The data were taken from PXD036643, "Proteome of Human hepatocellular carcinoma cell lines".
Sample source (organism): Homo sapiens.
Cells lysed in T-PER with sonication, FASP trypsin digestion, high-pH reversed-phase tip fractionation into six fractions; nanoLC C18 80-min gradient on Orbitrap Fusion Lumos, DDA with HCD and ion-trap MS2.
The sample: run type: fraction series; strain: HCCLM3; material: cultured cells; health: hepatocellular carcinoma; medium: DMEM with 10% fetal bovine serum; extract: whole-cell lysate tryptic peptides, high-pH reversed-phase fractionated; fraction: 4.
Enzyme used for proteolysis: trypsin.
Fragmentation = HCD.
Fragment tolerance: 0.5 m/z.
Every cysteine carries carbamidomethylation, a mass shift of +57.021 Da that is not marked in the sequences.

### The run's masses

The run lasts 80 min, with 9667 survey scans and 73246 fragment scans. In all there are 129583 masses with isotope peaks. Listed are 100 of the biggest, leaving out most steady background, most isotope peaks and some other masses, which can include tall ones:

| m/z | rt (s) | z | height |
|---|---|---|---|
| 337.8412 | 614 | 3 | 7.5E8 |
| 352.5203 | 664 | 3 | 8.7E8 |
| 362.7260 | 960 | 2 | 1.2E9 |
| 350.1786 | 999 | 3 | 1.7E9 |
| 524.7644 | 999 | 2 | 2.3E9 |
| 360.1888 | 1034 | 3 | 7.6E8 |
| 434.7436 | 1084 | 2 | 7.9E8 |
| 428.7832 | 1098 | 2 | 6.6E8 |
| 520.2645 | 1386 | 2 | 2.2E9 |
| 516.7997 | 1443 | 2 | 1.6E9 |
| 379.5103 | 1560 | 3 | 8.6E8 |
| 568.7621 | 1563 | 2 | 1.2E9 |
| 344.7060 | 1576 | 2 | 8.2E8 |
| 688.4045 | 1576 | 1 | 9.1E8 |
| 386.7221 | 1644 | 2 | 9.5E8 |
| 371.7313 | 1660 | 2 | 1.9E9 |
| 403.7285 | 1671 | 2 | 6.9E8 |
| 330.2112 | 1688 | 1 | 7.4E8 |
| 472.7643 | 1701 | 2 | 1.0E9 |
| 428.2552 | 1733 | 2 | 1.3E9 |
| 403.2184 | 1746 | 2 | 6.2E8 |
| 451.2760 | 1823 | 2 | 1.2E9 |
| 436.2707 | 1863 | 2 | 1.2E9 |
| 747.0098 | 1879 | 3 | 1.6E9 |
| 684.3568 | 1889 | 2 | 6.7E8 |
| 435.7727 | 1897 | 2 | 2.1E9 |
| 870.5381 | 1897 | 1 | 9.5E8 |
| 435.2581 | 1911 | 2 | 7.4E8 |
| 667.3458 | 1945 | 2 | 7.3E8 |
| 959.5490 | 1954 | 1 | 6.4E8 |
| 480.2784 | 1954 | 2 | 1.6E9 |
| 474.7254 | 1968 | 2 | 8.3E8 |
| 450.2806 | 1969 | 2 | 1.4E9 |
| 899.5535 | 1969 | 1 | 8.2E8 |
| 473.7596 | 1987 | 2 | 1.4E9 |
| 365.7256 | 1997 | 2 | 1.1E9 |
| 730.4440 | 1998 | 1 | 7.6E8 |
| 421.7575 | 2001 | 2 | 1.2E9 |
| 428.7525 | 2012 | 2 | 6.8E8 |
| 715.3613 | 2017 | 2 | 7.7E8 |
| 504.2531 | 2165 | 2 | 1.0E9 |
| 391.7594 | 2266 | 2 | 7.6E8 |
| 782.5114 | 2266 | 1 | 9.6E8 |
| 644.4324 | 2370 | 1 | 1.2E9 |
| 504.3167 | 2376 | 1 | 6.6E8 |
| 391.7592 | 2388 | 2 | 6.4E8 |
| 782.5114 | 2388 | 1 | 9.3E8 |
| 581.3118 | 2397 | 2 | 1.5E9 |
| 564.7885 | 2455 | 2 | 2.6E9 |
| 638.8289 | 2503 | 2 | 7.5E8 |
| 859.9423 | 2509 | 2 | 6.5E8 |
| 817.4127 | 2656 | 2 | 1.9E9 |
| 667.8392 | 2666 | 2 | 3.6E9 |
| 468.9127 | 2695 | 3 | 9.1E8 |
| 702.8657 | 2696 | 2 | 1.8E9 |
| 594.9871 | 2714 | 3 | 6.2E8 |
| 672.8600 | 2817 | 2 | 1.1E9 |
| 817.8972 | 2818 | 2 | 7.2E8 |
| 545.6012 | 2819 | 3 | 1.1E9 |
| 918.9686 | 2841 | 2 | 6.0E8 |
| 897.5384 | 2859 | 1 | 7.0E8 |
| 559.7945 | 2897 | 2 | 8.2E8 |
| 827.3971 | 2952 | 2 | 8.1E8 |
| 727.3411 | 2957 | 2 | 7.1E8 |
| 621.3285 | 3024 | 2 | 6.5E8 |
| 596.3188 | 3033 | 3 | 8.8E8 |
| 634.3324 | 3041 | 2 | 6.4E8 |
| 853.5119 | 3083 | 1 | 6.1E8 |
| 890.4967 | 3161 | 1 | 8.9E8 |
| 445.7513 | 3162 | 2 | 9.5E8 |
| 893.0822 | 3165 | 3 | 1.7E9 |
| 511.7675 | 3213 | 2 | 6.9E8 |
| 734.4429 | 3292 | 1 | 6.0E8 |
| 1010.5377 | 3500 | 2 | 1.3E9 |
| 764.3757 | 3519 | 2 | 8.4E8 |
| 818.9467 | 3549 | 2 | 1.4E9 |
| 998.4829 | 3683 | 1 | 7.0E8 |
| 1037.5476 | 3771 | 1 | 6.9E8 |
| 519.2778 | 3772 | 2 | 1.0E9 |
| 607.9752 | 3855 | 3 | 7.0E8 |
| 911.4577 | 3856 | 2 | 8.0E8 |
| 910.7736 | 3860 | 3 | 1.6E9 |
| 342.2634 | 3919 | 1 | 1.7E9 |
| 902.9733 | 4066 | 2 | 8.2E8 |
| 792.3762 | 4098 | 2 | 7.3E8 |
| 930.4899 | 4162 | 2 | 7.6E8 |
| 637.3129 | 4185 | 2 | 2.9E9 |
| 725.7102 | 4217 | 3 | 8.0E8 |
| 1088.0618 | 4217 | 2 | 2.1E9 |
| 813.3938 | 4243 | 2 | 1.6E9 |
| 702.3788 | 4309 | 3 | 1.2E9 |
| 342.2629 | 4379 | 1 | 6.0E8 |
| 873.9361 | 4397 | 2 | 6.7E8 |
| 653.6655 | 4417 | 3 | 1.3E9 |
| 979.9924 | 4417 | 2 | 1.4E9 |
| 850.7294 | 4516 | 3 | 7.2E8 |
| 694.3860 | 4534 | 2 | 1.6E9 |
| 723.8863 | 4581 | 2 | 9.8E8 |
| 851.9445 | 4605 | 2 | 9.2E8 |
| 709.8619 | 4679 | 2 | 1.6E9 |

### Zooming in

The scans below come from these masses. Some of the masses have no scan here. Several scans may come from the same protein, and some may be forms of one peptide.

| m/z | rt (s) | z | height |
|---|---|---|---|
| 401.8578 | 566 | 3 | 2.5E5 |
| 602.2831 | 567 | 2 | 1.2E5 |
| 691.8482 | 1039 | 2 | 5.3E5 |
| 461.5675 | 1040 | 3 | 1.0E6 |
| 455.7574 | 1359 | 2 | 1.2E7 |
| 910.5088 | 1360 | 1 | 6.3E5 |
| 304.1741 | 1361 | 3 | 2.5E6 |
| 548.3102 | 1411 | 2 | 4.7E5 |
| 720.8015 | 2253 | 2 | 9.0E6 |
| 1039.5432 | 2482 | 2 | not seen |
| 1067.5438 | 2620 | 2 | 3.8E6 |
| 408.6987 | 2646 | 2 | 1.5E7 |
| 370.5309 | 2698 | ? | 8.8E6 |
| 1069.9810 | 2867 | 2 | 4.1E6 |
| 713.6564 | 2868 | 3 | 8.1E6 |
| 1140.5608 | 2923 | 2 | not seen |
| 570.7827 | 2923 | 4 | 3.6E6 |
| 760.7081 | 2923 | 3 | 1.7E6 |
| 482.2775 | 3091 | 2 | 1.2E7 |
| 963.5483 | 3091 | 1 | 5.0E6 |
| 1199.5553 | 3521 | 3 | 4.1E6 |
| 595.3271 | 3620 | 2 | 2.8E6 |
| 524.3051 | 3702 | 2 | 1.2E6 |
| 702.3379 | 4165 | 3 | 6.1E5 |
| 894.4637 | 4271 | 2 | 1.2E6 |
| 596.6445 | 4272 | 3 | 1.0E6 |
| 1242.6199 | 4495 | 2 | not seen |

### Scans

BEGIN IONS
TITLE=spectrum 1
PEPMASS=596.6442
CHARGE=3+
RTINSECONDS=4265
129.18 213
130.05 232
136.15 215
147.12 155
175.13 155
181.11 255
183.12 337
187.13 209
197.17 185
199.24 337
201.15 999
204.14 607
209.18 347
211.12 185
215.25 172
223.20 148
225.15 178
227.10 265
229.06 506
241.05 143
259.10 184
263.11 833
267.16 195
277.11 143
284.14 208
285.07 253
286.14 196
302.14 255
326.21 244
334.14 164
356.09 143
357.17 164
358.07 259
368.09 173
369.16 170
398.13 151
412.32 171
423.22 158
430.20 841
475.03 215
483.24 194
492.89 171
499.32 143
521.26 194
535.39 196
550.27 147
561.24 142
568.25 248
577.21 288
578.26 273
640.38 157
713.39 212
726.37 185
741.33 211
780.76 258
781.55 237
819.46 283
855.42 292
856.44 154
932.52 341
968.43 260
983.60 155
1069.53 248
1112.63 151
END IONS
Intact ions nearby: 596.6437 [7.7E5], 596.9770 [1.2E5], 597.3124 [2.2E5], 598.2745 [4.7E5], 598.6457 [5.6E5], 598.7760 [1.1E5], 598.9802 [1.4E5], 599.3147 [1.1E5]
Suggested sequence: VEELTFHLLEFPEGK, probability 0.99
Source protein: Calcium-independent phospholipase A2-gamma (PNPLA8, Q9NP80)
Assigned peaks:
* 201.15 = a2
* 430.20 = y4
* 204.14 = y2
* 229.06 = b2
* 932.52 = y8
* 577.21 = y5
* 819.46 = y7
* 358.07 = b3
* 1069.53 = y9
* 130.05 = y1-NH3
* 187.13 = y2-NH3
* 535.39 = y9^2
* 211.12 = b2-H2O
* 147.12 = y1

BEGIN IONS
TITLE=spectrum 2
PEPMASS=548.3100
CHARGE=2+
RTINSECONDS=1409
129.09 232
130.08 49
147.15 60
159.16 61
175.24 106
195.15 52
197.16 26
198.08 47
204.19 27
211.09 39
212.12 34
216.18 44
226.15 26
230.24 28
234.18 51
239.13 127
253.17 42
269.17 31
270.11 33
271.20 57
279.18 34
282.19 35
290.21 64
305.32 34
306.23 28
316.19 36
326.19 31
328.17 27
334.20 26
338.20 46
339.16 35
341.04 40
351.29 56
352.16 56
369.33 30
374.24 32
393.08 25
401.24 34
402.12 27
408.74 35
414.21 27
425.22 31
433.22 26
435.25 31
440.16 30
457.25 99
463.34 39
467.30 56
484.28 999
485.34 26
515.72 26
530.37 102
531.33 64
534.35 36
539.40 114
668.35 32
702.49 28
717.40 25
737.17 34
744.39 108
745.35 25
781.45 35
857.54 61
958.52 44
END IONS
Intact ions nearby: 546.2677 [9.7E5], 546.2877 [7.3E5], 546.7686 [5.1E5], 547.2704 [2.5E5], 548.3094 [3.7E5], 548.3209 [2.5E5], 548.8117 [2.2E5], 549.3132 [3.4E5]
Suggested sequence: HTLPLASAASK, probability 0.99
Source protein: PHD and RING finger domain-containing protein 1 (PHRF1, Q9P1Y6)
Assigned peaks:
* 129.09 = y1-H2O
* 239.13 = b2
* 539.40 = p-H2O^2
* 744.39 = y8
* 857.54 = y9
* 147.15 = y1
* 352.16 = b3
* 234.18 = y2
* 958.52 = y10
* 216.18 = y2-H2O
* 211.09 = a2
* 463.34 = y5
* 305.32 = y3
* 702.49 = b7-H2O
* 334.20 = b3-H2O
* 745.35 = y8 M+1

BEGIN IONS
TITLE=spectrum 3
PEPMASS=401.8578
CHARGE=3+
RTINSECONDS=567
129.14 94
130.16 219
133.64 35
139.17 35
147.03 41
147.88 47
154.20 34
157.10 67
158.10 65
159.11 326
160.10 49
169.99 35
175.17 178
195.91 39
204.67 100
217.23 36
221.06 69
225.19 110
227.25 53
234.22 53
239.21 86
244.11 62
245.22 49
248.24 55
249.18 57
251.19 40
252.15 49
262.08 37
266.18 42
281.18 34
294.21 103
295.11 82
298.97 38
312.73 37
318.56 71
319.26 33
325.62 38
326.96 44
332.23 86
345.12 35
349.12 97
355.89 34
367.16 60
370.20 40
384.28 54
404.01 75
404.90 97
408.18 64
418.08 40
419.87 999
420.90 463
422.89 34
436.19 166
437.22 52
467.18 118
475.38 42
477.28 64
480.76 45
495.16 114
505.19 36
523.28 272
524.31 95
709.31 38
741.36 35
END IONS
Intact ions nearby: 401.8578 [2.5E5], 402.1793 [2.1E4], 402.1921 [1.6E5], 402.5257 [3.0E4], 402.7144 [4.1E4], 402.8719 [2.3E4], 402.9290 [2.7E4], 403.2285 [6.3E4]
Suggested sequence: RHNSWSSSSR, probability 0.99
Source protein: Enhancer of mRNA-decapping protein 3 (EDC3, Q96F86)
Assigned peaks:
* 159.11 = immonium W
* 523.28 = y5
* 175.17 = y1
* 436.19 = y4
* 467.18 = a4
* 495.16 = b4
* 294.21 = b2
* 204.67 = b3^2
* 349.12 = y3
* 129.14 = a1
* 332.23 = b5-H2O^2 or y3-NH3
* 408.18 = b3
* 437.22 = y4 M+1
* 266.18 = a2
* 709.31 = y6

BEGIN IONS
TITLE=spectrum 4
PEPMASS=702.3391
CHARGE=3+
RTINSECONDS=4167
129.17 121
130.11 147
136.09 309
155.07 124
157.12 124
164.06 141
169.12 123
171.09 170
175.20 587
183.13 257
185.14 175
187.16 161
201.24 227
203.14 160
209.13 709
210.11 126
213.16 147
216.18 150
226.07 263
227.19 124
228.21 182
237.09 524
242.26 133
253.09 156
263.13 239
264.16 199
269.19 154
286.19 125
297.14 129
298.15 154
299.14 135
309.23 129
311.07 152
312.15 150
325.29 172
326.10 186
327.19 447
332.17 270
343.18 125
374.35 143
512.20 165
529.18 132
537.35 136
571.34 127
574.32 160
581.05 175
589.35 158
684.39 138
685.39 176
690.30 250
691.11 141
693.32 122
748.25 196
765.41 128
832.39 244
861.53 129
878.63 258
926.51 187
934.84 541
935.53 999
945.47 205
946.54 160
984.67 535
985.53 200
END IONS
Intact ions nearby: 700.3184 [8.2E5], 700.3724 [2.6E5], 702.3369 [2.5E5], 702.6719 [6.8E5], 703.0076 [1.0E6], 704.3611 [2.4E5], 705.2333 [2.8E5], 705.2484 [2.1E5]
Suggested sequence: HVINFDLPSDIEEYVHR and a sodium ion in place of a proton (+21.982 Da), position not fixed by the fragments, probability 0.90
Source protein: ATP-dependent RNA helicase DDX3X (DDX3X, O00571) (or a close relative)
Assigned peaks:
* 209.13 = a2
* 175.20 = y1
* 934.84 = y15^2
* 984.67 = y16^2
* 237.09 = b2
* 136.09 = immonium Y
* 332.17 = b3-H2O
* 878.63 = y14^2
* 832.39 = y6
* 945.47 = y7
* 748.25 = b6 or y12^2
* 581.05 = b10^2
* 574.32 = y4
* 312.15 = y2

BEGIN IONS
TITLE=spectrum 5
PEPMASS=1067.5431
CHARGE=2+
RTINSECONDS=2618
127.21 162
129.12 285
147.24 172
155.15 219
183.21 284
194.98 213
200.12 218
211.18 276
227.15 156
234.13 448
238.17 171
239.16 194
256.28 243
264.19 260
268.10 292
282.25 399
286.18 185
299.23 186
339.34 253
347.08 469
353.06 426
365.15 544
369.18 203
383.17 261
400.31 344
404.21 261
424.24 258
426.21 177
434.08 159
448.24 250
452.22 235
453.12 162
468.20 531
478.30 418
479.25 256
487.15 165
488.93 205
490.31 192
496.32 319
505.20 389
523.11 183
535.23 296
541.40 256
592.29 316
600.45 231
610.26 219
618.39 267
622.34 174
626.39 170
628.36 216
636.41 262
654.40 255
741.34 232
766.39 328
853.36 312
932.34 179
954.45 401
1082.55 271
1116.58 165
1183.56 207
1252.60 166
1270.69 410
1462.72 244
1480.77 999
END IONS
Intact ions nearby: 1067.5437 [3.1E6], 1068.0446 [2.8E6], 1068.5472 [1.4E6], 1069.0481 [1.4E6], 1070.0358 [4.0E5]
Suggested sequence: TGPPSTLPLSTQTSSGSSTLSK, probability 0.99
Source protein: Arf-GAP with SH3 domain, ANK repeat and PH domain-containing protein 1 (ASAP1, Q9ULH1)
Assigned peaks:
* 1480.77 = y15
* 347.08 = y3
* 234.13 = y2
* 353.06 = b4
* 1270.69 = y13
* 954.45 = y10
* 766.39 = y8
* 592.29 = y12^2
* 853.36 = y9
* 535.23 = y5
* 129.12 = y1-H2O
* 1082.55 = y11
* 636.41 = b7-H2O
* 654.40 = b7
* 448.24 = y4
* 1462.72 = y15-H2O
* 741.34 = y15^2
* 1183.56 = y12
* 622.34 = y6
* 147.24 = y1
* 238.17 = b3-H2O
* 626.39 = a7
* 1252.60 = y13-H2O

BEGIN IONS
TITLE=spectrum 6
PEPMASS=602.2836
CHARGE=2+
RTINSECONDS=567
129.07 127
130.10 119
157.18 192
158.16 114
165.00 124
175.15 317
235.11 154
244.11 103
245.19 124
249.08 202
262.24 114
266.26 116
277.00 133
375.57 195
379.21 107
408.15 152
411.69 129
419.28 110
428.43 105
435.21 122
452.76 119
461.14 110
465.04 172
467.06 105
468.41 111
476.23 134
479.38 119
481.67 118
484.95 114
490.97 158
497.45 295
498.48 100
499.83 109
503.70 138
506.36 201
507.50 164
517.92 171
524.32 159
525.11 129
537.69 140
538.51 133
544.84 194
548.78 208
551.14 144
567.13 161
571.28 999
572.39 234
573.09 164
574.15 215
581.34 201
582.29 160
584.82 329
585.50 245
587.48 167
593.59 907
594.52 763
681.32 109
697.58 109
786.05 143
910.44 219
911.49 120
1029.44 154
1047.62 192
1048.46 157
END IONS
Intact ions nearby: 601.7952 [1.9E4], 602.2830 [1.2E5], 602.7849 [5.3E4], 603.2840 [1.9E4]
Suggested sequence: RHNSWSSSSR, probability 0.99
Source protein: Enhancer of mRNA-decapping protein 3 (EDC3, Q96F86)
Assigned peaks:
* 593.59 = p-H2O^2
* 175.15 = y1
* 910.44 = y8
* 157.18 = y1-H2O
* 1047.62 = y9
* 524.32 = y9^2
* 1048.46 = y9 M+1
* 1029.44 = b9
* 408.15 = b3
* 129.07 = a1
* 245.19 = y2-NH3
* 911.49 = y8 M+1
* 266.26 = a2
* 262.24 = y2
* 681.32 = b5

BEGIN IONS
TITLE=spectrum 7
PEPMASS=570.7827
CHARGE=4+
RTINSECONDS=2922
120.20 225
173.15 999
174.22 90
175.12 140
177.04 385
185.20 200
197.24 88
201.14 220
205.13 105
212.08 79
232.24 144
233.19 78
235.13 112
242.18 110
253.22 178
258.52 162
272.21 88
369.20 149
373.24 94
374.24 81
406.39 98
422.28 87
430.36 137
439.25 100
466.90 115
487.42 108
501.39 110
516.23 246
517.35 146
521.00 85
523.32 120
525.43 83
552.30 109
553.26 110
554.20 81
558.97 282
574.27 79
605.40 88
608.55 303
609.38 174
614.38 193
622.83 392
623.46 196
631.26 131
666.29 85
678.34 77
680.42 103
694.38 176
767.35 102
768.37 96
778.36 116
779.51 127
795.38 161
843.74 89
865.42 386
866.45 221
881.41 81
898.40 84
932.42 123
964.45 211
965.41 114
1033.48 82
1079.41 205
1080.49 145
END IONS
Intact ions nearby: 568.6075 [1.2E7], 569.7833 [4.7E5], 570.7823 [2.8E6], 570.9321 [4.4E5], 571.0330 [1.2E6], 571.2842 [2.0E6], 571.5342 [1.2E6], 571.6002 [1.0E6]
Suggested sequence: SIAADHKDLIHDVSFDFHGR, probability 0.99
Source protein: Nucleoporin SEH1 (SEH1L, Q96EE3)
Assigned peaks:
* 173.15 = a2
* 865.42 = y7
* 608.55 = y15^3 or y10^2
* 516.23 = y4
* 120.20 = immonium F
* 866.45 = y7 M+1
* 201.14 = b2
* 964.45 = y8
* 1079.41 = y9
* 185.20 = y3^2
* 369.20 = y3
* 1080.49 = y9 M+1
* 232.24 = y2
* 175.12 = y1
* 631.26 = y5
* 779.51 = y13^2
* 778.36 = y6
* 965.41 = y8 M+1
* 843.74 = y14^2
* 272.21 = b3

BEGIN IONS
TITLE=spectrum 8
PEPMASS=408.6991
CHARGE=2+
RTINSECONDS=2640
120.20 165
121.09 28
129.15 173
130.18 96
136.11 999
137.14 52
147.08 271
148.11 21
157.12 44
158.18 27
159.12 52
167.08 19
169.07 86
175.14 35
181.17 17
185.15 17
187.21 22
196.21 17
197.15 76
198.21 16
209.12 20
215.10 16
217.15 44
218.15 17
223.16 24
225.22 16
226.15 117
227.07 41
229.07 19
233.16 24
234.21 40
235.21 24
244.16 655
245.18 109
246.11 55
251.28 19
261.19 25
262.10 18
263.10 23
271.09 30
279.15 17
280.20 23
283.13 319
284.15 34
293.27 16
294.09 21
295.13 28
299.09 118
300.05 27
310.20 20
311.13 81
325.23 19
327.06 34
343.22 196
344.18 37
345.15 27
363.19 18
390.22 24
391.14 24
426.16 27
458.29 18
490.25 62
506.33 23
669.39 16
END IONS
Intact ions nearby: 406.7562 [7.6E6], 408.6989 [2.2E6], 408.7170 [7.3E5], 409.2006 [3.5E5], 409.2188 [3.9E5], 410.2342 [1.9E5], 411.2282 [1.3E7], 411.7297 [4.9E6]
Suggested sequence: QDTMPPK, probability 0.35
Source protein: ATP-dependent RNA helicase DDX3X (DDX3X, O00571) (or a close relative), if the peptide is right
Assigned peaks:
* 244.16 = y2 or b2
* 147.08 = y1
* 129.15 = y1-H2O
* 226.15 = b2-H2O or y2-H2O
* 327.06 = b3-H2O

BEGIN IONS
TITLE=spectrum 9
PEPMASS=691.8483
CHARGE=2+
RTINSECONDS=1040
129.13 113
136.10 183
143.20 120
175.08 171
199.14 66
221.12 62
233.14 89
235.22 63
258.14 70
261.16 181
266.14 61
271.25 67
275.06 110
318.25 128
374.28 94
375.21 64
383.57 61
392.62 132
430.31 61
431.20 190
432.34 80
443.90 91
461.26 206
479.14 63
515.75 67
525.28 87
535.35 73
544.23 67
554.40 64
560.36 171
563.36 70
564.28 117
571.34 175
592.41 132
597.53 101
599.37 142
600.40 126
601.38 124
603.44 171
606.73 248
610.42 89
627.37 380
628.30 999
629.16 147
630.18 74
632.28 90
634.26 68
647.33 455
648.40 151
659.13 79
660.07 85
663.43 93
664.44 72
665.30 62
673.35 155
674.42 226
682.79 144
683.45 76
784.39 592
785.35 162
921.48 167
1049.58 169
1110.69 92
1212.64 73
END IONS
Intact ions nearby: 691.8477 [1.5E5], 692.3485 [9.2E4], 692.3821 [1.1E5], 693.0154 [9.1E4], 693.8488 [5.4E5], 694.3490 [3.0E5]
Suggested sequence: GLYGAHHSGGASLR, probability 0.99
Source protein: DnaJ homolog subfamily C member 14 (DNAJC14, Q6Y2X3)
Assigned peaks:
* 784.39 = y8
* 647.33 = y7
* 606.73 = y12^2
* 461.26 = y9^2
* 136.10 = immonium Y
* 571.34 = a6
* 560.36 = y6
* 175.08 = y1
* 1049.58 = y11
* 921.48 = y9
* 785.35 = y8 M+1
* 648.40 = y7 M+1
* 682.79 = p-H2O^2
* 599.37 = b6
* 392.62 = y8^2
* 143.20 = a2
* 663.43 = y13^2
* 525.28 = y11^2
* 1212.64 = y12
* 271.25 = y2-NH3
* 375.21 = y3

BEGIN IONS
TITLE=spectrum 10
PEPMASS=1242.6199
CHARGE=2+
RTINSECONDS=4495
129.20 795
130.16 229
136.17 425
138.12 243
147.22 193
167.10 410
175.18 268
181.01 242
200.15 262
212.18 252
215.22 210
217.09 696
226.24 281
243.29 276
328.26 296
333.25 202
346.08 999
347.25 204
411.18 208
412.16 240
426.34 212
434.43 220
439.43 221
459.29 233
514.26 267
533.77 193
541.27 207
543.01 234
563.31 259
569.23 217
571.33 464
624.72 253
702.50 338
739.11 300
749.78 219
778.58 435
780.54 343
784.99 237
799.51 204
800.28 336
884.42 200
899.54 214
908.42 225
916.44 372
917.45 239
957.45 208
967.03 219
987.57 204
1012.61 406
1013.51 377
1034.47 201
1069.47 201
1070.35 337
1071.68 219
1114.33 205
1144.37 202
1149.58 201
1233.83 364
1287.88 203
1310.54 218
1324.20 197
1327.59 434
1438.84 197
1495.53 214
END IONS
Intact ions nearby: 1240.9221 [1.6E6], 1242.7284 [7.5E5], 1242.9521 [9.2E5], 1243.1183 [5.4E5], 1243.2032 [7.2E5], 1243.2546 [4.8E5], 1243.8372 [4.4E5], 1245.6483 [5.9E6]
Suggested sequence: SEEIKDTILQTVDLVSQETGEK + a sodium ion in place of a proton (+21.982 Da) (site open), probability 0.90
Source protein: STE20-like serine/threonine-protein kinase (SLK, Q9H2G2)
Assigned peaks:
* 346.08 = b3
* 217.09 = b2
* 1327.59 = y12
* 1012.61 = y9
* 916.44 = b8
* 1233.83 = p-H2O^2
* 702.50 = b6
* 1070.35 = y19^2
* 800.28 = y7
* 917.45 = b8 M+1
* 784.99 = y14^2
* 459.29 = b4
* 1310.54 = y12-NH3
* 569.23 = b5-H2O
* 899.54 = b8-NH3 or y8
* 333.25 = y3
* 147.22 = y1

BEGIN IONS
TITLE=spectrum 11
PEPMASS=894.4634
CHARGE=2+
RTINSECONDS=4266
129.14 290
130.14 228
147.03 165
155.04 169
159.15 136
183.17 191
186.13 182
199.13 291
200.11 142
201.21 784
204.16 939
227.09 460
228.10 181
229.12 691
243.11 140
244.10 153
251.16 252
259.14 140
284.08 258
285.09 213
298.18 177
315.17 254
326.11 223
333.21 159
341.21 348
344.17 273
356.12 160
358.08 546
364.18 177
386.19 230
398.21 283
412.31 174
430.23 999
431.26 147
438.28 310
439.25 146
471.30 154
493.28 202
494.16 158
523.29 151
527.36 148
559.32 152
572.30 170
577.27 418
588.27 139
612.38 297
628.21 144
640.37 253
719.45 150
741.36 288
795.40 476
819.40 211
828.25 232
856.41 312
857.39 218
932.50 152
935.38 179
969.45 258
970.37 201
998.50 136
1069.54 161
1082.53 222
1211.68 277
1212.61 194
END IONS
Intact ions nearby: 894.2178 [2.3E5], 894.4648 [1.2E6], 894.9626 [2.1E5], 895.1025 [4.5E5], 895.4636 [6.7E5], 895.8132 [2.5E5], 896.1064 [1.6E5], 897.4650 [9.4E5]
The same neutral mass as scan 1, at another charge and at about the same time. Recurring here: that scan's b3, y1, y2, y4, y5, y7, y8 and y9.
Suggested sequence: VEELTFHLLEFPEGK, probability 0.99
Source protein: Calcium-independent phospholipase A2-gamma (PNPLA8, Q9NP80)
Assigned peaks:
* 430.23 = y4
* 204.16 = y2
* 201.21 = a2
* 229.12 = b2
* 358.08 = b3
* 577.27 = y5
* 856.41 = b7
* 129.14 = y1-H2O
* 1211.68 = b10
* 969.45 = b8
* 315.17 = y3-H2O
* 1082.53 = b9
* 857.39 = b7 M+1
* 819.40 = y7
* 970.37 = b8 M+1
* 1212.61 = b10 M+1
* 186.13 = y2-H2O
* 572.30 = b5
* 147.03 = y1
* 1069.54 = y9
* 333.21 = y3
* 471.30 = b4
* 559.32 = y5-H2O
* 932.50 = y8
* 719.45 = b6
* 431.26 = y4 M+1

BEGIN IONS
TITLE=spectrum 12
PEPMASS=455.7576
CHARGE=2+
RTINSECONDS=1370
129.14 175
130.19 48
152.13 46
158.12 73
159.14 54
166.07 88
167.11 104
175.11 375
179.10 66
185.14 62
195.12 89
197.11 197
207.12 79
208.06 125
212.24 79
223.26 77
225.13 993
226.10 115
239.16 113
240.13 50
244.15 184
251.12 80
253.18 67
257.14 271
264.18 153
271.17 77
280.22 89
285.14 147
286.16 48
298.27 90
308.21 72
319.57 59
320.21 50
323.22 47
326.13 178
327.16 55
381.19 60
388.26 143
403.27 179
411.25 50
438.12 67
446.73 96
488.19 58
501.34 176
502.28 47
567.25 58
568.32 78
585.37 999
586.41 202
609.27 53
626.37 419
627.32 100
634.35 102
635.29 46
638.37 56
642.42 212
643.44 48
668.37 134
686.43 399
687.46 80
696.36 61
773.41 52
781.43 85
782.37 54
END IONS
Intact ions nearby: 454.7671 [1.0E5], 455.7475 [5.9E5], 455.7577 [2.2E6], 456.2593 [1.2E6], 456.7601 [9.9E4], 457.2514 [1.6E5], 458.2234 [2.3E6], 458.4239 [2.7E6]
Suggested sequence: SHTPSLLR, probability 0.98
Source protein: BH3-interacting domain death agonist (BID, P55957)
Assigned peaks:
* 585.37 = y5
* 225.13 = b2
* 686.43 = y6
* 175.11 = y1
* 586.41 = y5 M+1
* 197.11 = a2
* 326.13 = b3
* 668.37 = y6-H2O
* 446.73 = p-H2O^2
* 298.27 = a3
* 687.46 = y6 M+1
* 207.12 = b2-H2O
* 568.32 = y5-NH3
* 271.17 = y2-NH3
* 158.12 = y1-NH3
* 308.21 = b3-H2O

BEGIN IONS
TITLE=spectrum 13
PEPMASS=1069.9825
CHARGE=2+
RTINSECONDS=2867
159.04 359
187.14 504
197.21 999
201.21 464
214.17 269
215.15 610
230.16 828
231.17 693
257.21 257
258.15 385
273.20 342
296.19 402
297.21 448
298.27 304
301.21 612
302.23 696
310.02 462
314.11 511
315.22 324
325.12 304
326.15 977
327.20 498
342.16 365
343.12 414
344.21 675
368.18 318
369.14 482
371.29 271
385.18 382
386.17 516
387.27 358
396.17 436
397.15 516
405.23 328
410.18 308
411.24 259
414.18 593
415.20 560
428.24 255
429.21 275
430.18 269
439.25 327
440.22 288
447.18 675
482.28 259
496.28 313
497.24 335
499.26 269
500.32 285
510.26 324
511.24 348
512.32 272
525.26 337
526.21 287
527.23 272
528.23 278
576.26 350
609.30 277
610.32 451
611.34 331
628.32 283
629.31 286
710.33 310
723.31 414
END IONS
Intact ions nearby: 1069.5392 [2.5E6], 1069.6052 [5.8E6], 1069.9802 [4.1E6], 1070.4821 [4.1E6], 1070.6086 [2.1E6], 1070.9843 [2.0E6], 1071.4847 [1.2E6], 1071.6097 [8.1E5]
Suggested sequence: LTEAMGGGWQQEQFEHYK, probability 0.90
Source protein: Switch-associated protein 70 (SWAP70, Q9UH65)
Assigned peaks:
* 326.15 = b3-H2O
* 447.18 = y3
* 344.21 = b3
* 215.15 = b2
* 397.15 = b4-H2O
* 187.14 = a2
* 310.02 = y2
* 723.31 = y5
* 159.04 = immonium W
* 576.26 = y4
* 528.23 = b5-H2O
* 429.21 = y3-H2O

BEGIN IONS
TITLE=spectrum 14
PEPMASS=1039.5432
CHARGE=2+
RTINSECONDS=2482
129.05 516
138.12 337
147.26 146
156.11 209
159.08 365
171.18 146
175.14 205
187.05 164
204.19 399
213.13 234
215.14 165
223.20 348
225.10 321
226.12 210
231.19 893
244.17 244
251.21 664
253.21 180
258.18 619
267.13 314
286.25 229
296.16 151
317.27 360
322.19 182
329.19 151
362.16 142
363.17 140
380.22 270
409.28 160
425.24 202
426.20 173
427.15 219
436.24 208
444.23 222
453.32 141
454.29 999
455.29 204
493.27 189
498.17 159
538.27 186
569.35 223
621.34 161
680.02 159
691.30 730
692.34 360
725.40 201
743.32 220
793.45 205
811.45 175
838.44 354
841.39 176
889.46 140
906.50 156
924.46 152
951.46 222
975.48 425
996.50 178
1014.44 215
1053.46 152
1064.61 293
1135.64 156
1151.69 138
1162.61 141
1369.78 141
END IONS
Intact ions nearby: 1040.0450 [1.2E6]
Suggested sequence: SAVADKHELLSLASSN(+0.98)HLGK, probability 0.98
Source protein: Eukaryotic translation initiation factor 3 subunit H (EIF3H, O15372)
Assigned peaks:
* 454.29 = y4
* 691.30 = b7-H2O
* 258.18 = b3
* 129.05 = y1-H2O
* 204.19 = y2
* 159.08 = b2
* 317.27 = y3
* 692.34 = b7-H2O M+1
* 838.44 = b8
* 1064.61 = b10
* 569.35 = y5
* 444.23 = b5
* 951.46 = b9
* 743.32 = y7
* 1014.44 = y10
* 436.24 = y4-H2O
* 455.29 = y4 M+1
* 725.40 = y7-H2O
* 187.05 = y2-NH3
* 329.19 = b4
* 147.26 = y1
* 1369.78 = y13
* 1151.69 = b11

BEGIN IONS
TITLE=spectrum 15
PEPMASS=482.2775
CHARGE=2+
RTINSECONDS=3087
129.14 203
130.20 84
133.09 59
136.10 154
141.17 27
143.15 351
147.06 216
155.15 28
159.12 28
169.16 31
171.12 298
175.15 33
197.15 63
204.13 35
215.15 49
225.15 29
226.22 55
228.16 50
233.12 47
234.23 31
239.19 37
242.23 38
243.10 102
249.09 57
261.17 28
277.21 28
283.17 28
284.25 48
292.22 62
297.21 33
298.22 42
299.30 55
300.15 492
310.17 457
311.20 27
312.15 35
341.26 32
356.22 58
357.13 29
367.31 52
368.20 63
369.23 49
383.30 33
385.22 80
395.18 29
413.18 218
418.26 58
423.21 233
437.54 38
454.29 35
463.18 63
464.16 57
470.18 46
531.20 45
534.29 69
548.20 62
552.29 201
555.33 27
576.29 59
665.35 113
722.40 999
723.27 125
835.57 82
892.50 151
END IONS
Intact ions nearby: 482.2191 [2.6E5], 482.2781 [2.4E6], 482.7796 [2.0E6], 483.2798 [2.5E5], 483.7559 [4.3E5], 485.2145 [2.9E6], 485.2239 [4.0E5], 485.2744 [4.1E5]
Suggested sequence: AGIGLELYK, probability 0.99
Source protein: Retinoid-inducible serine carboxypeptidase (SCPEP1, Q9HB40)
Assigned peaks:
* 722.40 = y6
* 310.17 = y2
* 423.21 = y3
* 147.06 = y1
* 129.14 = b2 or y1-H2O
* 552.29 = y4
* 136.10 = immonium Y
* 892.50 = y8
* 723.27 = y6 M+1
* 665.35 = y5
* 835.57 = y7
* 534.29 = y4-H2O
* 292.22 = y2-H2O
* 418.26 = y7^2
* 299.30 = b4
* 242.23 = b3

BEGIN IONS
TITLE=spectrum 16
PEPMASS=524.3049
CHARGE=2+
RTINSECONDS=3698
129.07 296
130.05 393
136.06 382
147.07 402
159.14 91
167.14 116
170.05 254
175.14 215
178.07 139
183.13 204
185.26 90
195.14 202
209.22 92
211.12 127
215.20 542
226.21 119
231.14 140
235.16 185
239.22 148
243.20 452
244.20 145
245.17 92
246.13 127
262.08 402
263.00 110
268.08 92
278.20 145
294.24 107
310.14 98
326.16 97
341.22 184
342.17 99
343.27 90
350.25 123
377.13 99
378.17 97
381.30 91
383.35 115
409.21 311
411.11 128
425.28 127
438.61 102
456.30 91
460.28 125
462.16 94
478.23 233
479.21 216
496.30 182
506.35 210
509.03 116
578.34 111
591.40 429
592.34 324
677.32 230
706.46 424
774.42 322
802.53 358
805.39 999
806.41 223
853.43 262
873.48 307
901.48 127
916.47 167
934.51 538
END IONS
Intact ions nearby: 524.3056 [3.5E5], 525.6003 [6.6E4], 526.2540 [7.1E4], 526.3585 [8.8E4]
Suggested sequence: LEVDIPLVK plus a sodium ion in place of a proton (+21.982 Da), site not determined, probability 0.90
Source protein: Eukaryotic translation initiation factor 4 gamma 2 (EIF4G2, P78344)
Assigned peaks:
* 805.39 = y7
* 215.20 = a2
* 934.51 = y8
* 243.20 = b2
* 706.46 = y6
* 147.07 = y1
* 802.53 = b7
* 129.07 = y1-H2O
* 806.41 = y7 M+1
* 246.13 = y2
* 901.48 = b8
* 456.30 = y4

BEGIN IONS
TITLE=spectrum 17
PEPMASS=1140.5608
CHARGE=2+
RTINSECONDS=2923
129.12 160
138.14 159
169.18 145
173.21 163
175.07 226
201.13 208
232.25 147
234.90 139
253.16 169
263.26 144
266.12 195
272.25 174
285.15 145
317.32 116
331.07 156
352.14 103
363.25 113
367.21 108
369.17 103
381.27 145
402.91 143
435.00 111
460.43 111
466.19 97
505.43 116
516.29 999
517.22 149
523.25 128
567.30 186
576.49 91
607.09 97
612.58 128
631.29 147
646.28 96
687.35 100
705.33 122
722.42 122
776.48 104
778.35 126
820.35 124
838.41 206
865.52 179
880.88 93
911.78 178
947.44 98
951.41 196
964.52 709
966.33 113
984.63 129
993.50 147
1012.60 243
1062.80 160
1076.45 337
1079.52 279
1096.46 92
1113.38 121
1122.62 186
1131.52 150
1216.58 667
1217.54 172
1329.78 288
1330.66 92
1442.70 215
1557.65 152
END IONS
The same neutral mass as scan 7, in a different charge state and at about the same time. Recurring here: that scan's y2, y3, y4, y5, y6, y7, y8 and y9.
Suggested sequence: SIAADHKDLIHDVSFDFHGR, probability 0.99
Source protein: Nucleoporin SEH1 (SEH1L, Q96EE3)
Assigned peaks:
* 516.29 = y4
* 964.52 = y8
* 1216.58 = y10
* 1329.78 = y11
* 1079.52 = y9
* 175.07 = y1
* 1442.70 = y12
* 201.13 = b2
* 838.41 = b8
* 951.41 = b9
* 567.30 = a6
* 865.52 = y7
* 272.25 = b3
* 1217.54 = y10 M+1
* 173.21 = a2
* 1557.65 = y13
* 1131.52 = p-H2O^2
* 517.22 = y4 M+1
* 232.25 = y2
* 631.29 = y5
* 778.35 = y6
* 820.35 = b8-H2O
* 705.33 = b7-H2O
* 369.17 = y3
* 947.44 = y8-NH3
* 1330.66 = y11 M+1

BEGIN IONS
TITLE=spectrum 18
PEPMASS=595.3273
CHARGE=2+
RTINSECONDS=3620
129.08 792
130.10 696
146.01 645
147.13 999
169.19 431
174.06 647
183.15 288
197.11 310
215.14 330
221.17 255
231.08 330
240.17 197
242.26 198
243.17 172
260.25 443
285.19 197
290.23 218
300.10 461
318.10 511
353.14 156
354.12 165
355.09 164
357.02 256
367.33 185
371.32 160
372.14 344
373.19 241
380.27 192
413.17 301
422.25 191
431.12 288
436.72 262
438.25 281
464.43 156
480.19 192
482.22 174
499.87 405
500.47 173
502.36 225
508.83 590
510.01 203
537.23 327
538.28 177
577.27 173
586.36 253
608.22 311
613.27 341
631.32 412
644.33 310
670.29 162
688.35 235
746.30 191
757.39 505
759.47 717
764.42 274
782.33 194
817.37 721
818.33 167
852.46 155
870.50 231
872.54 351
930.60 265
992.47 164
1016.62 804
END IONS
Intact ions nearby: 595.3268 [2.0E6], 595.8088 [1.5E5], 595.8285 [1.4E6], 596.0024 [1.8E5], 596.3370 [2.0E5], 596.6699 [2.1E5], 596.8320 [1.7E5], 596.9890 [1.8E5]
Suggested sequence: (+42.01)-MGSLKEELLK, probability 0.99
Source protein: Switch-associated protein 70 (SWAP70, Q9UH65)
Assigned peaks:
* 147.13 = y1
* 1016.62 = y9
* 129.08 = y1-H2O
* 817.37 = b7
* 759.47 = y6
* 174.06 = b1
* 146.01 = a1
* 508.83 = y9^2
* 318.10 = b3
* 300.10 = b3-H2O
* 260.25 = y2
* 631.32 = y5
* 872.54 = y7
* 231.08 = b2
* 413.17 = b4-H2O
* 431.12 = b4
* 930.60 = b8
* 436.72 = y7^2
* 586.36 = p-H2O^2
* 688.35 = b6
* 502.36 = y4
* 290.23 = a3
* 242.26 = y2-H2O
* 380.27 = y6^2
* 818.33 = b7 M+1
* 670.29 = b6-H2O

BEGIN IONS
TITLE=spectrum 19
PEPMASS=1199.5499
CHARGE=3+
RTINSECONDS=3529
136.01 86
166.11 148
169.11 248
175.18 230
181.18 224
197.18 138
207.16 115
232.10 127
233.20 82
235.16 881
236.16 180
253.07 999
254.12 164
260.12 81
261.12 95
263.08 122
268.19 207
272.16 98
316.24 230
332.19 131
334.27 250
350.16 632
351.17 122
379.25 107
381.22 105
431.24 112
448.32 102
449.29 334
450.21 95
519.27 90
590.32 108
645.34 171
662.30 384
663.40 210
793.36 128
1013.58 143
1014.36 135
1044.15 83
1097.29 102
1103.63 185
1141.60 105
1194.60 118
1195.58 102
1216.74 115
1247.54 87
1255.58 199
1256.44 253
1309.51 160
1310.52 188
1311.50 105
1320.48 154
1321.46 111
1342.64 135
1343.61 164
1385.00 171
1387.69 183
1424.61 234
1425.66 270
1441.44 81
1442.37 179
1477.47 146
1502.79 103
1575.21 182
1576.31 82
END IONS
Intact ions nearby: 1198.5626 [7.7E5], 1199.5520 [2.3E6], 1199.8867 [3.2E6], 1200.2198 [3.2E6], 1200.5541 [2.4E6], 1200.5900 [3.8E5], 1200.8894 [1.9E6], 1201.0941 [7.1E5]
Suggested sequence: VPHDPVALEEHFRDDDEGPVSNQGYMPYLNR, probability 0.99
Source protein: Switch-associated protein 70 (SWAP70, Q9UH65)
Assigned peaks:
* 662.30 = y5
* 449.29 = b4
* 334.27 = b3
* 169.11 = a2
* 175.18 = y1
* 316.24 = b3-H2O
* 663.40 = y5 M+1
* 1255.58 = y10
* 1575.21 = y27^2
* 645.34 = b6
* 1385.00 = y23^2
* 1013.58 = y8
* 197.18 = b2
* 1342.64 = y11
* 793.36 = y6
* 431.24 = b4-H2O
* 1141.60 = y9
* 272.16 = y2-NH3
* 450.21 = b4 M+1
* 136.01 = immonium Y
* 1441.44 = y24^2

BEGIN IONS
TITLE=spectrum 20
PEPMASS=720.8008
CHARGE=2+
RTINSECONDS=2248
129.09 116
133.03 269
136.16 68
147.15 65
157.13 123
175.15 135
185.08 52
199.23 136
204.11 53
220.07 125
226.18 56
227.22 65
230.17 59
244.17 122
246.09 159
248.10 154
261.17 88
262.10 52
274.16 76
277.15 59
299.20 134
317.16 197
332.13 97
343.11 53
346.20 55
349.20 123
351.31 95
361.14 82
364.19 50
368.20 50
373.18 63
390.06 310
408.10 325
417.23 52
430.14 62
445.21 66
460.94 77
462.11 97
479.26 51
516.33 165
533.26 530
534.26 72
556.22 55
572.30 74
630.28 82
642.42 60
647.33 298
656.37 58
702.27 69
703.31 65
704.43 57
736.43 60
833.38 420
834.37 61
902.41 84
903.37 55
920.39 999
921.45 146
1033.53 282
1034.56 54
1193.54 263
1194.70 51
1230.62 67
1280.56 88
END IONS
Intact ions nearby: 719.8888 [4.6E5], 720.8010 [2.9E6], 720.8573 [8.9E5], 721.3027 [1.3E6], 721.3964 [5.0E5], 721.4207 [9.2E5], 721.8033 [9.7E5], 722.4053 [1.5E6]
Suggested sequence: CSCISWNPSSSR, probability 0.99
Source protein: Nucleoporin SEH1 (SEH1L, Q96EE3)
Assigned peaks:
* 920.39 = y8
* 533.26 = y5
* 833.38 = y7
* 408.10 = b3
* 390.06 = b3-H2O
* 647.33 = y6
* 1033.53 = y9
* 133.03 = a1
* 1193.54 = y10
* 516.33 = y5-NH3
* 248.10 = b2
* 921.45 = y8 M+1
* 175.15 = y1
* 220.07 = a2
* 157.13 = y1-H2O
* 349.20 = y3
* 244.17 = y2-H2O
* 332.13 = y3-NH3
* 1280.56 = y11
* 902.41 = y8-H2O
* 630.28 = y6-NH3
* 460.94 = y8^2
* 534.26 = y5 M+1
* 834.37 = y7 M+1
* 230.17 = b2-H2O
* 1034.56 = y9 M+1
* 417.23 = y7^2
* 1194.70 = y10 M+1

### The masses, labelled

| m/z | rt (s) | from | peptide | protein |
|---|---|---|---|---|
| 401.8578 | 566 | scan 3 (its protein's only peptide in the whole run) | RHNSWSSSSR | EDC3 (rests on one peptide) |
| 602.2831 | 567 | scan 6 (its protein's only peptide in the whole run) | RHNSWSSSSR | EDC3 (rests on one peptide) |
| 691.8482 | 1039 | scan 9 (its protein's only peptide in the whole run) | GLYGAHHSGGASLR | DNAJC14 (rests on one peptide) |
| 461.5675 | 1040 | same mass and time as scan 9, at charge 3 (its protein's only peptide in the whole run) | GLYGAHHSGGASLR | DNAJC14 (rests on one peptide) |
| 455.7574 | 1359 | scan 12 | SHTPSLLR | BID |
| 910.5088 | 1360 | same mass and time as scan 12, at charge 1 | SHTPSLLR | BID |
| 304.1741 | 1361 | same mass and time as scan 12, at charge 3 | SHTPSLLR | BID |
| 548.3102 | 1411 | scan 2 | HTLPLASAASK | PHRF1 |
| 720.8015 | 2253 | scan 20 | CSCISWNPSSSR | SEH1L |
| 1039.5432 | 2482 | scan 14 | SAVADKHELLSLASSN(+0.98)HLGK | EIF3H |
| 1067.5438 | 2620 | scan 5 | TGPPSTLPLSTQTSSGSSTLSK | ASAP1 |
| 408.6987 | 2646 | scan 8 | QDTMPPK (only a guess) | DDX3X (or a close relative), if the peptide is right |
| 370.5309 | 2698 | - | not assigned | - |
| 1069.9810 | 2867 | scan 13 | LTEAMGGGWQQEQFEHYK | SWAP70 |
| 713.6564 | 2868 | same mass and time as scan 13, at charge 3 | LTEAMGGGWQQEQFEHYK | SWAP70 |
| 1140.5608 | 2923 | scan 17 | SIAADHKDLIHDVSFDFHGR | SEH1L |
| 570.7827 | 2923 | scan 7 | SIAADHKDLIHDVSFDFHGR | SEH1L |
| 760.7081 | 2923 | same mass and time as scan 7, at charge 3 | SIAADHKDLIHDVSFDFHGR | SEH1L |
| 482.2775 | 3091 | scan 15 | AGIGLELYK | SCPEP1 |
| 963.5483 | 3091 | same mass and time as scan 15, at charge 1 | AGIGLELYK | SCPEP1 |
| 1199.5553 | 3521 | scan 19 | VPHDPVALEEHFRDDDEGPVSNQGYMPYLNR | SWAP70 |
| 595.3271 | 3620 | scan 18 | (+42.01)-MGSLKEELLK | SWAP70 |
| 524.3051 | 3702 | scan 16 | LEVDIPLVK + a sodium ion in place of a proton (+21.982 Da) (site open) | EIF4G2 |
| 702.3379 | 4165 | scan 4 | HVINFDLPSDIEEYVHR and a sodium ion in place of a proton (+21.982 Da), position not fixed by the fragments | DDX3X (or a close relative) |
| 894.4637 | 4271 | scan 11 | VEELTFHLLEFPEGK | PNPLA8 |
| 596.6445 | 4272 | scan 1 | VEELTFHLLEFPEGK | PNPLA8 |
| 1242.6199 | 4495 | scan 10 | SEEIKDTILQTVDLVSQETGEK with a sodium ion in place of a proton (+21.982 Da) (unlocalised) | SLK |

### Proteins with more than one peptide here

- Scans 7, 17 and 20: 2 peptides of Nucleoporin SEH1 (SEH1L, Q96EE3). These scans cover residues 6-25 and 165-176 of its 360 residues.
- Scans 13, 18 and 19: 3 peptides of Switch-associated protein 70 (SWAP70, Q9UH65). These scans cover residues 1-10, 45-75 and 146-163 of its 585 residues.